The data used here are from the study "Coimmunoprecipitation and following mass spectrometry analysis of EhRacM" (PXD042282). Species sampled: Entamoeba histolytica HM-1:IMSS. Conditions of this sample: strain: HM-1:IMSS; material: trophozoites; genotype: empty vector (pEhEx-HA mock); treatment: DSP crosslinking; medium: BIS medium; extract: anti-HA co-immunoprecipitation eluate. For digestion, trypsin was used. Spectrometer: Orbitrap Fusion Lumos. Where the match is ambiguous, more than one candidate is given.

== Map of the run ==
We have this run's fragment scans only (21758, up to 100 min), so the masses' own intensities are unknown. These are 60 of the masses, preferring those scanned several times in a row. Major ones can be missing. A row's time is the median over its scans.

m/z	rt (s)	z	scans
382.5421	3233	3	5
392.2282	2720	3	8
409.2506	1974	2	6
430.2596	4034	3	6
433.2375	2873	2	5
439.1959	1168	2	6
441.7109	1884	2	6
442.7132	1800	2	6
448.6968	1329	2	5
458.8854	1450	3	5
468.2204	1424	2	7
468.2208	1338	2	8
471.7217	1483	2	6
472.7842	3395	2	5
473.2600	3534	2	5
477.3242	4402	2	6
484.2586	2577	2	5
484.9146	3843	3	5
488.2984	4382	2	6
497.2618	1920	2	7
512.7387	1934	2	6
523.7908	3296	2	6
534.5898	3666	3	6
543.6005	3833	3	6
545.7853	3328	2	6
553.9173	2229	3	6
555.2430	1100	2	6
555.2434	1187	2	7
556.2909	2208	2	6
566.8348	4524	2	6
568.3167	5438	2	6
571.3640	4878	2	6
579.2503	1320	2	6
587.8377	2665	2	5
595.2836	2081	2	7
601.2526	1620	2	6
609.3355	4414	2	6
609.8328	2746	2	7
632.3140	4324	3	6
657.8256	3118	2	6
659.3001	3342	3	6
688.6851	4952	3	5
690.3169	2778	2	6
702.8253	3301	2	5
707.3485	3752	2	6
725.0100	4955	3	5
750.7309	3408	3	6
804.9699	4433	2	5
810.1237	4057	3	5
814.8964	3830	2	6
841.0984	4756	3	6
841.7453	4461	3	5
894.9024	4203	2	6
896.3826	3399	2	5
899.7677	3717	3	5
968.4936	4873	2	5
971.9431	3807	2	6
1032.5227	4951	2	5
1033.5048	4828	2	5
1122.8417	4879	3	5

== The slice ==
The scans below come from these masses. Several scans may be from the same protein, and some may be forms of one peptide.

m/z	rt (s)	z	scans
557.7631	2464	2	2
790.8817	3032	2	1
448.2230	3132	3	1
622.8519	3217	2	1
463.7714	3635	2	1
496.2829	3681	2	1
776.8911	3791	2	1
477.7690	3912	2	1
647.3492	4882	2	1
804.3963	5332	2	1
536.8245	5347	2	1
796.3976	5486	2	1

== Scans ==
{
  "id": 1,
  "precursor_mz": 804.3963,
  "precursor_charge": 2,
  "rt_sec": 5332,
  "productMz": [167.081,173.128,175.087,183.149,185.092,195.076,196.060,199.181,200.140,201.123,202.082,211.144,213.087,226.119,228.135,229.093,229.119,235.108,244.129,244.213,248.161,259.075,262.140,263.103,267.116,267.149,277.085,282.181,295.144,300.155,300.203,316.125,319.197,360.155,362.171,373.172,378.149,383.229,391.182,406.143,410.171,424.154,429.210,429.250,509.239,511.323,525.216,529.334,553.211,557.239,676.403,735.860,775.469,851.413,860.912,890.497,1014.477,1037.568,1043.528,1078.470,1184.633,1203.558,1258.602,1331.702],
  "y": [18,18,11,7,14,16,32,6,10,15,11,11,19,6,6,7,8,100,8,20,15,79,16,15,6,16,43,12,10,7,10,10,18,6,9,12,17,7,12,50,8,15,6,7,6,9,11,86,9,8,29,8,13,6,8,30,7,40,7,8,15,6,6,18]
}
What each peak is: 248.161 y2 +TK, 319.197 y3 +A, 529.334 y5 +PL, 676.403 y6 +F, 775.469 y7 +V, 890.497 y8 +D, 1037.568 y9 +F, 1184.633 y10 +F, 1331.702 y11 +F, 277.085 b2 +EM(+15.99), 424.154 b3 +F, 511.323 y5-H2O, 213.087 b2-CH4SO, 259.075 b2-H2O, 360.155 b3-CH4SO, 406.143 b3-H2O, 553.211 b4-H2O, 183.149 PL-CO internal, 211.144 PL internal, 235.108 FD-CO internal, 263.103 FD internal, 267.149 FF-CO internal, 282.181 PLA internal, 295.144 FF internal, 362.171 FDV internal, 383.229 PLAT internal, 410.171 FFD internal, 429.250 FPLA internal, 509.239 FFDV internal, 557.239 FFFD internal
Putative peptide: EM(+15.99)FFFDVFPLATK [near certain, 99%]
Protein: UDP-N-acetylglucosamine diphosphorylase (EHI_021200, C4M036)

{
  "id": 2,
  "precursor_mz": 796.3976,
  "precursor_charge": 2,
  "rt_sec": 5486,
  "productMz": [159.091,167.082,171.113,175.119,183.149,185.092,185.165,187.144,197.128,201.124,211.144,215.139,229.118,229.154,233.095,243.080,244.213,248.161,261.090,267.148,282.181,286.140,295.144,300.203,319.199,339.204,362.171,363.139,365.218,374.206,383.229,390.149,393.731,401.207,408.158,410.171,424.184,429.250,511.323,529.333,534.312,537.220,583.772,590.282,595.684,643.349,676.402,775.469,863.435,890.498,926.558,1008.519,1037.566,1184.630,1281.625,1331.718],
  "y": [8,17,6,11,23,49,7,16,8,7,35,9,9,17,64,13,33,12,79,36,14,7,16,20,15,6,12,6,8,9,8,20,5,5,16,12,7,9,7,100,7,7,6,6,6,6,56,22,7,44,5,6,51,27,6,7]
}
Against scan 1, this peptide measures about 16.00 Da lighter. The peaks in common include that scan's y2, y3, y5, y6, y7, y8, y9 and y10. Shifted by that mass: that scan's b2 to 261.090, b3 to 408.158.
What each peak is: 248.161 y2 +TK, 319.199 y3 +A, 529.333 y5 +PL, 676.402 y6 +F, 775.469 y7 +V, 890.498 y8 +D, 1037.566 y9 +F, 1184.630 y10 +F, 261.090 b2 +EM, 408.158 b3 +F, 511.323 y5-H2O, 243.080 b2-H2O, 390.149 b3-H2O, 537.220 b4-H2O, 233.095 a2, 183.149 PL-CO internal, 211.144 PL internal, 267.148 FF-CO internal, 282.181 PLA internal, 295.144 FF internal, 362.171 FDV internal, 383.229 PLAT internal, 410.171 FFD internal, 429.250 FPLA internal
Putative peptide: EMFFFDVFPLATK [near certain, 99%]
Protein: UDP-N-acetylglucosamine diphosphorylase (EHI_021200, C4M036)

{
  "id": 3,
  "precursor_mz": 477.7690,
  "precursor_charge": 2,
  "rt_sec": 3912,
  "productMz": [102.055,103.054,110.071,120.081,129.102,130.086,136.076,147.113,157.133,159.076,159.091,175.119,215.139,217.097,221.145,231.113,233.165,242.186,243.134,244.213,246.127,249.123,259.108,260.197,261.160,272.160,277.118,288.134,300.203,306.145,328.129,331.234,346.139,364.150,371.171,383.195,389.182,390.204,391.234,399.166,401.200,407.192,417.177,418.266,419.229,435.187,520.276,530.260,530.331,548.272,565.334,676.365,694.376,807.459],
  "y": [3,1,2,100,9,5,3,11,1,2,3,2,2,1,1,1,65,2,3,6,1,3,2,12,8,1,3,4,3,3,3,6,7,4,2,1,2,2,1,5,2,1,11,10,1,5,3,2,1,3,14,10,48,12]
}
What each peak is: 147.113 y1 +K, 260.197 y2 +L, 331.234 y3 +A, 418.266 y4 +S, 565.334 y5 +F, 694.376 y6 +E, 807.459 y7 +I, 261.160 b2 +FI, 390.204 b3 +E, 129.102 y1-H2O, 130.086 y1-NH3, 242.186 y2-H2O, 676.365 y6-H2O, 233.165 a2, 159.076 SA internal, 215.139 IE-CO internal, 243.134 IE internal, 249.123 EF-CO internal, 259.108 EF-H2O internal, 272.160 SAL internal, 277.118 EF internal, 288.134 FSA-H2O internal, 306.145 FSA internal, 346.139 EFS-H2O internal, 364.150 EFS internal, 419.229 FSAL internal, 435.187 EFSA internal, 102.055 imm. E, 120.081 imm. F
Putative peptide: FIEFSALK [near certain, 99%]
Protein: UDP-N-acetylglucosamine diphosphorylase (EHI_021200, C4M036)

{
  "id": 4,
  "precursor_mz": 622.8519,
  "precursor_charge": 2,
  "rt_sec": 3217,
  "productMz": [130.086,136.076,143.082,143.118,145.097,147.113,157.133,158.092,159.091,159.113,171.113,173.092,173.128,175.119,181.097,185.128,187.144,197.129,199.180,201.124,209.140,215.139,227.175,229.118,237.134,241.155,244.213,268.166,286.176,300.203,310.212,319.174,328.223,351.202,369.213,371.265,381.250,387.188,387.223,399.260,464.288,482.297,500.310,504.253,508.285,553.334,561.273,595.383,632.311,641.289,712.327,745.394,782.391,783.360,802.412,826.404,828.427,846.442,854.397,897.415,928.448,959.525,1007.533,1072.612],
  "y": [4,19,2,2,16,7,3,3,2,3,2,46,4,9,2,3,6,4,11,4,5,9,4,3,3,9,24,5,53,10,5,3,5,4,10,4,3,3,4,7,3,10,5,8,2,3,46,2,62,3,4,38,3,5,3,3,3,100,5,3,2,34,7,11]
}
What each peak is: 175.119 y1 +R, 319.174 y3 +GS, 504.253 y5 +GQ, 561.273 y6 +G, 632.311 y7 +A, 745.394 y8 +L, 846.442 y9 +T, 959.525 y10 +I, 1072.612 y11 +L, 173.092 b2 +TA, 286.176 b3 +L, 399.260 b4 +I, 500.310 b5 +T, 158.092 y1-NH3, 828.427 y9-H2O, 268.166 b3-H2O, 381.250 b4-H2O, 482.297 b5-H2O, 595.383 b6-H2O, 145.097 a2, 371.265 a4, 157.133 AL-CO internal, 185.128 AL internal, 187.144 IT-CO internal, 197.129 IT-H2O internal, 199.180 LI-CO internal, 215.139 IT internal, 227.175 LI internal, 310.212 LIT-H2O internal, 328.223 LIT internal
Putative peptide: TALITLAGGQGSR [near certain, 99%]
Protein: UDP-N-acetylglucosamine diphosphorylase (EHI_021200, C4M036)
Probable second peptide in the scan: ERPEEAAALDYTIEEK [z=3] - 147.113 y1, 641.289 b5, 712.327 b6, 782.391 y6, 783.360 b7, 854.397 b8, 897.415 y7

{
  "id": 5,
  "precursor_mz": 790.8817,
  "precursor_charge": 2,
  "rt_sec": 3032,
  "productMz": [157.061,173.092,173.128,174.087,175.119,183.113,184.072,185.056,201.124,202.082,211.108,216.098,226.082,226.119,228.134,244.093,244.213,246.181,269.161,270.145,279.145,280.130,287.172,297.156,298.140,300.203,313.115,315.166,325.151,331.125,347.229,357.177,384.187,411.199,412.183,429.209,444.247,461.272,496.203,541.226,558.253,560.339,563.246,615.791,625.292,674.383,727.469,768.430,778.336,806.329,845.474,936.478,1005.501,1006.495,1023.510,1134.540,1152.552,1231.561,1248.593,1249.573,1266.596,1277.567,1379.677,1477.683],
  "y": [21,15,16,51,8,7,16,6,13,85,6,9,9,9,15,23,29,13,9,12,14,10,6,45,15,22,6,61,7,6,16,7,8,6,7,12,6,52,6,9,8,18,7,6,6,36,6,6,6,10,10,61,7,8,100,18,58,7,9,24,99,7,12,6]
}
What each peak is: 246.181 y2 +VK, 347.229 y3 +T, 461.272 y4 +N, 560.339 y5 +V, 674.383 y6 +N, 936.478 y8 +FD, 1023.510 y9 +S, 1152.552 y10 +E, 1266.596 y11 +N, 1379.677 y12 +L, 202.082 b2 +NS, 315.166 b3 +L, 429.209 b4 +N, 558.253 b5 +E, 444.247 y4-NH3, 1005.501 y9-H2O, 1134.540 y10-H2O, 1248.593 y11-H2O, 1249.573 y11-NH3, 625.292 y11-NH3++, 184.072 b2-H2O, 185.056 b2-NH3, 297.156 b3-H2O, 298.140 b3-NH3, 411.199 b4-H2O, 412.183 b4-NH3, 541.226 b5-NH3, 174.087 a2, 287.172 a3, 173.128 SL-CO internal, 183.113 SL-H2O internal, 201.124 SL internal, 216.098 NT internal, 226.082 NE-H2O internal, 228.134 LN internal, 244.093 NE internal, 313.115 NES-H2O internal, 331.125 NES internal, 357.177 LNE internal, 1006.495 y9-H2O isotope
Putative peptide: NSLNESFDNVNTVK [near certain, 99%]
Protein: UDP-N-acetylglucosamine diphosphorylase (EHI_021200, C4M036)

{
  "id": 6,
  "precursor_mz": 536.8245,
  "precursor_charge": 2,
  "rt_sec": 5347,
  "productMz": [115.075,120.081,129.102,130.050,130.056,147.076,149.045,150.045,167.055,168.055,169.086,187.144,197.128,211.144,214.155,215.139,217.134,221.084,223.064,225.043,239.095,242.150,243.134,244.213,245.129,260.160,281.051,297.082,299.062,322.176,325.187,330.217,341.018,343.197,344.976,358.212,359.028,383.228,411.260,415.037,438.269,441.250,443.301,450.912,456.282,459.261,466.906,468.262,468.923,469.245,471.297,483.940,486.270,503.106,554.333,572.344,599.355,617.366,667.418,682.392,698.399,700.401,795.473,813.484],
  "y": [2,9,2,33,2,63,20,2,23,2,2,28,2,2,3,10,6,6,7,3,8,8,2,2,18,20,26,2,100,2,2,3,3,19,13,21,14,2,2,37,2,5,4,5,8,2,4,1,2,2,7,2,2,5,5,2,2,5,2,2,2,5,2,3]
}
What each peak is: 147.076 y1 +Q, 260.160 y2 +L, 617.366 y5 +PFI, 215.139 b2 +TI, 343.197 b3 +Q, 456.282 b4 +L, 700.401 b6 +PF, 813.484 b7 +I, 130.050 y1-NH3, 242.150 y2-H2O, 243.134 y2-NH3, 197.128 b2-H2O, 325.187 b3-H2O, 438.269 b4-H2O, 682.392 b6-H2O, 795.473 b7-H2O, 187.144 a2, 358.212 LPF internal, 471.297 LPFI internal, 486.270 QLPF internal, 120.081 imm. F
Putative peptide: TIQLPFILQ [near certain, 99%]
Protein: UDP-N-acetylglucosamine diphosphorylase (EHI_021200, C4M036)

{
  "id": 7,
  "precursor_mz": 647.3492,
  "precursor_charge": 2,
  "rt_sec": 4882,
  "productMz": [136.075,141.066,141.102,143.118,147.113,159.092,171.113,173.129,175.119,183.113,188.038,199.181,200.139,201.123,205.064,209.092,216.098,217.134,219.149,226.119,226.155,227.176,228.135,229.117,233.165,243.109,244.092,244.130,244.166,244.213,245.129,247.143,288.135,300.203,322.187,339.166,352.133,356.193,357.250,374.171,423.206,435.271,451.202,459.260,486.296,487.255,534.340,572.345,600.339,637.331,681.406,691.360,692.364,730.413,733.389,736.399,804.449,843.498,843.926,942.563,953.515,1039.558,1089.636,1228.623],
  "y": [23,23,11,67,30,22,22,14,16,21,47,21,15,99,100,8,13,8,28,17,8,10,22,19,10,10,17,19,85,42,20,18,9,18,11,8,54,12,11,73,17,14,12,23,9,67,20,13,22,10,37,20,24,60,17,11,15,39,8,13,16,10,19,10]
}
What each peak is: 147.113 y1 +K, 244.166 y2 +P, 357.250 y3 +I, 486.296 y4 +E, 730.413 y6 +PF, 843.498 y7 +L, 942.563 y8 +V, 1089.636 y9 +F, 205.064 b2 +GM(+15.99), 352.133 b3 +F, 451.202 b4 +V, 226.155 y2-H2O, 141.066 b2-CH4SO, 288.135 b3-CH4SO, 423.206 a4, 374.171 PFE internal, 487.255 LPFE internal
Putative peptide: GM(+15.99)FVLPFEIPK [near certain, 99%]
Protein: UDP-N-acetylglucosamine diphosphorylase (EHI_021200, C4M036)

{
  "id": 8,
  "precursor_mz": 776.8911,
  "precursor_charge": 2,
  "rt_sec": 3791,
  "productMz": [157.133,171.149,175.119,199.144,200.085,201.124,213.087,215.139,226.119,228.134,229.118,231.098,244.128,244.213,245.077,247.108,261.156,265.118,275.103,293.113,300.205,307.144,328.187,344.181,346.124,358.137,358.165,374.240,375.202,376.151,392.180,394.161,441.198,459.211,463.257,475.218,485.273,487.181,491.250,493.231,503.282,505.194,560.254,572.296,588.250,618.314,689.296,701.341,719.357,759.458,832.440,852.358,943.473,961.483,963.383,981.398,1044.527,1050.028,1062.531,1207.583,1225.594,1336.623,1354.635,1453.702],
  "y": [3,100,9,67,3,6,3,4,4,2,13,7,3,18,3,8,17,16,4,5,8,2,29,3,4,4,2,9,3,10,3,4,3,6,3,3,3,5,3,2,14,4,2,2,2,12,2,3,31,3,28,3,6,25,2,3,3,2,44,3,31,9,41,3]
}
What each peak is: 261.156 y2 +NK, 374.240 y3 +L, 503.282 y4 +E, 618.314 y5 +D, 719.357 y6 +T, 832.440 y7 +L, 961.483 y8 +E, 1062.531 y9 +T, 1225.594 y10 +Y, 1354.635 y11 +E, 1453.702 y12 +V, 199.144 b2 +VV, 328.187 b3 +E, 491.250 b4 +Y, 244.128 y2-NH3, 485.273 y4-H2O, 701.341 y6-H2O, 943.473 y8-H2O, 1044.527 y9-H2O, 1207.583 y10-H2O, 1336.623 y11-H2O, 171.149 a2, 463.257 a4, 201.124 VE-CO internal, 213.087 TE-H2O internal, 215.139 LT internal, 228.134 LN internal, 229.118 VE internal, 231.098 TE internal, 245.077 DE internal, 247.108 YT-H2O internal, 265.118 YT internal, 275.103 EY-H2O internal, 293.113 EY internal, 344.181 TEL internal, 346.124 TDE internal, 376.151 EYT-H2O internal, 392.180 VEY internal, 394.161 EYT internal, 459.211 ELTD internal, 493.231 VEYT internal
Putative peptide: VVEYTELTDELNK [near certain, 99%]
Protein: UDP-N-acetylglucosamine diphosphorylase (EHI_021200, C4M036)

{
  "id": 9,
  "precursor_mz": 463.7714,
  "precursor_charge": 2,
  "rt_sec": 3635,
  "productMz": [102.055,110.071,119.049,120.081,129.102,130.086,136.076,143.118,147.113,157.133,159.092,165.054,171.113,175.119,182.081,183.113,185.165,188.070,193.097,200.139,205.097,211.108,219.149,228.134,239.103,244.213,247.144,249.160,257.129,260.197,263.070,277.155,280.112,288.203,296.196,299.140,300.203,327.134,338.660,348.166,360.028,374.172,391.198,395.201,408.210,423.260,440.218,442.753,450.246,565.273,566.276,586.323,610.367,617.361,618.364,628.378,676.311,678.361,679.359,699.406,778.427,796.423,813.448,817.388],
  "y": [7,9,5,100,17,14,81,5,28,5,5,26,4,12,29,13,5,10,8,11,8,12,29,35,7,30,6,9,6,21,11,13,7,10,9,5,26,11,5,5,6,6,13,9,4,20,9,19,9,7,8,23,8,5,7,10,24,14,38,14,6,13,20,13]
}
What each peak is: 147.113 y1 +K, 260.197 y2 +L, 423.260 y3 +Y, 586.323 y4 +Y, 699.406 y5 +I, 813.448 y6 +N, 228.134 b2 +LN, 129.102 y1-H2O, 130.086 y1-NH3, 796.423 y6-NH3, 211.108 b2-NH3, 200.139 a2, 391.198 NIY internal, 440.218 IYY internal, 136.076 imm. Y
Putative peptide: LNIYYLK [near certain, 99%]
Protein: UDP-N-acetylglucosamine diphosphorylase (EHI_021200, C4M036)

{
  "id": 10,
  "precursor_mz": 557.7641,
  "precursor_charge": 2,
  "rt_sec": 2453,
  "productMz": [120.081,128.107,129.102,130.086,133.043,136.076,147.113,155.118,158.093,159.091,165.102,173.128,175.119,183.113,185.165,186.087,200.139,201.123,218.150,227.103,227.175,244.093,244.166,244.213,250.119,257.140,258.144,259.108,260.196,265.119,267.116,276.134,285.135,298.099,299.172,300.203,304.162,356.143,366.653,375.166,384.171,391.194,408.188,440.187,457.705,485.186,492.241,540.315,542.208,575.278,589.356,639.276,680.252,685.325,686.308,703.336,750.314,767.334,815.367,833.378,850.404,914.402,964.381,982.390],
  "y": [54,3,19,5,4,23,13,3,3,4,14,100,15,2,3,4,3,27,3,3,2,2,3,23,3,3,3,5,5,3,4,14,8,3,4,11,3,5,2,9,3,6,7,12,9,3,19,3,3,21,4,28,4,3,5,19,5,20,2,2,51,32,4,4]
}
What each peak is: 175.119 y1 +R, 304.162 y2 +E, 391.194 y3 +S, 492.241 y4 +T, 639.276 y5 +M(+15.99), 767.334 y6 +Q, 384.171 y6++, 914.402 y7 +F, 457.705 y7++, 201.123 b2 +SI, 158.093 y1-NH3, 575.278 y5-CH4SO, 703.336 y6-CH4SO, 750.314 y6-NH3, 375.166 y6-H2O++, 850.404 y7-CH4SO, 183.113 b2-H2O, 173.128 a2, 276.134 FQ internal, 120.081 imm. F
Putative peptide: SIFQM(+15.99)TSER [near certain, 99%]
Protein: UDP-N-acetylglucosamine diphosphorylase (EHI_021200, C4M036)

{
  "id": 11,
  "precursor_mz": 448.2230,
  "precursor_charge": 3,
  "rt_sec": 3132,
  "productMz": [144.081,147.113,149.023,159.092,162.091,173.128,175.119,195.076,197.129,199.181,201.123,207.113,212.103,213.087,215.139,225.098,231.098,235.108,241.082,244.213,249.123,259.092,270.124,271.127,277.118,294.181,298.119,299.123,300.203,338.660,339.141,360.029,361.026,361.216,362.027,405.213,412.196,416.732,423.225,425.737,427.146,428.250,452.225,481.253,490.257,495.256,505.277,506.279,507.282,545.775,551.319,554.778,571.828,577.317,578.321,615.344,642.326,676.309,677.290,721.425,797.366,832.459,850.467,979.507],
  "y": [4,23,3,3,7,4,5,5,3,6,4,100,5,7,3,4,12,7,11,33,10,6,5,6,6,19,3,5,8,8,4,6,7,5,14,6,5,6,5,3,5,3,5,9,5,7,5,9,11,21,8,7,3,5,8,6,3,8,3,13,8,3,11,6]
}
What each peak is: 147.113 y1 +K, 294.181 y2 +F, 423.225 y3 +E, 551.319 y4 +K, 721.425 y6 +GL, 361.216 y6++, 850.467 y7 +E, 425.737 y7++, 979.507 y8 +E, 490.257 y8++, 554.778 y9++ +E, 235.108 b2 +SF, 405.213 y3-H2O, 832.459 y7-H2O, 416.732 y7-H2O++, 481.253 y8-H2O++, 545.775 y9-H2O++, 207.113 a2, 231.098 EE-CO internal, 241.082 EE-H2O internal, 249.123 FE-CO internal, 259.092 EE internal, 277.118 FE internal, 428.250 EGLK internal
Putative peptide: SFEEEGLKEFK [near certain, 99%]
Protein: UDP-N-acetylglucosamine diphosphorylase (EHI_021200, C4M036)

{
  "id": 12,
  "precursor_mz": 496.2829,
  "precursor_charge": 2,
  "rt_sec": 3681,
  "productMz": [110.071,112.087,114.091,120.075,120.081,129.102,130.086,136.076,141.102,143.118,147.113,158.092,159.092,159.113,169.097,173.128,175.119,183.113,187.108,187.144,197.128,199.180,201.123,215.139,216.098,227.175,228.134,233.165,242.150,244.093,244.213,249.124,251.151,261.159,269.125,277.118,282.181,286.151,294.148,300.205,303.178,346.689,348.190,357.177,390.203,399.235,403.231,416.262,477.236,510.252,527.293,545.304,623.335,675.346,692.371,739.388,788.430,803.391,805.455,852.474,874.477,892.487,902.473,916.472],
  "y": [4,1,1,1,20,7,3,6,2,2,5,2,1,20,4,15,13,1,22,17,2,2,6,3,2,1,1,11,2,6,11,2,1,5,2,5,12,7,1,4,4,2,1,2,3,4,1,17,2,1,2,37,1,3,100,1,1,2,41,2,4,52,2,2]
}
What each peak is: 175.119 y1 +R, 303.178 y2 +Q, 416.262 y3 +I, 545.304 y4 +E, 692.371 y5 +F, 346.689 y5++, 805.455 y6 +I, 403.231 y6++, 892.487 y7 +S, 187.108 b2 +VS, 158.092 y1-NH3, 286.151 y2-NH3, 399.235 y3-NH3, 527.293 y4-H2O, 675.346 y5-NH3, 788.430 y6-NH3, 874.477 y7-H2O, 169.097 b2-H2O, 282.181 b3-H2O, 159.113 a2, 173.128 SI-CO internal, 183.113 SI-H2O internal, 201.123 SI internal, 233.165 IF-CO internal, 242.150 IQ internal, 249.124 FE-CO internal, 261.159 IF internal, 277.118 FE internal, 348.190 SIF internal, 390.203 IFE internal, 477.236 SIFE internal, 112.087 imm. R-NH3, 120.081 imm. F
Putative peptide: VSIFEIQR [near certain, 99%]
Protein: UDP-N-acetylglucosamine diphosphorylase (EHI_021200, C4M036)

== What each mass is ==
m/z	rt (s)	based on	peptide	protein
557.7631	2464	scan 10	SIFQM(+15.99)TSER	UDP-N-acetylglucosamine diphosphorylase (C4M036)
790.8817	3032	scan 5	NSLNESFDNVNTVK	UDP-N-acetylglucosamine diphosphorylase (C4M036)
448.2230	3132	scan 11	SFEEEGLKEFK	UDP-N-acetylglucosamine diphosphorylase (C4M036)
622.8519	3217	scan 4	TALITLAGGQGSR	UDP-N-acetylglucosamine diphosphorylase (C4M036)
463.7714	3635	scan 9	LNIYYLK	UDP-N-acetylglucosamine diphosphorylase (C4M036)
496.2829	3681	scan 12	VSIFEIQR	UDP-N-acetylglucosamine diphosphorylase (C4M036)
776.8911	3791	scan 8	VVEYTELTDELNK	UDP-N-acetylglucosamine diphosphorylase (C4M036)
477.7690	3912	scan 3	FIEFSALK	UDP-N-acetylglucosamine diphosphorylase (C4M036)
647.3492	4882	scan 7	GM(+15.99)FVLPFEIPK	UDP-N-acetylglucosamine diphosphorylase (C4M036)
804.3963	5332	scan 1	EM(+15.99)FFFDVFPLATK	UDP-N-acetylglucosamine diphosphorylase (C4M036)
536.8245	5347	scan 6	TIQLPFILQ	UDP-N-acetylglucosamine diphosphorylase (C4M036)
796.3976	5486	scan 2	EMFFFDVFPLATK	UDP-N-acetylglucosamine diphosphorylase (C4M036)

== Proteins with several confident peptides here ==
- Scans 1, 2, 3, 4, 5, 6, 7, 8, 9, 10, 11 and 12: 11 peptides of UDP-N-acetylglucosamine diphosphorylase (EHI_021200, C4M036). These scans cover residues 32-44, 52-71, 231-243, 305-347, 353-359, 380-390 and 393-401 of its 401 residues.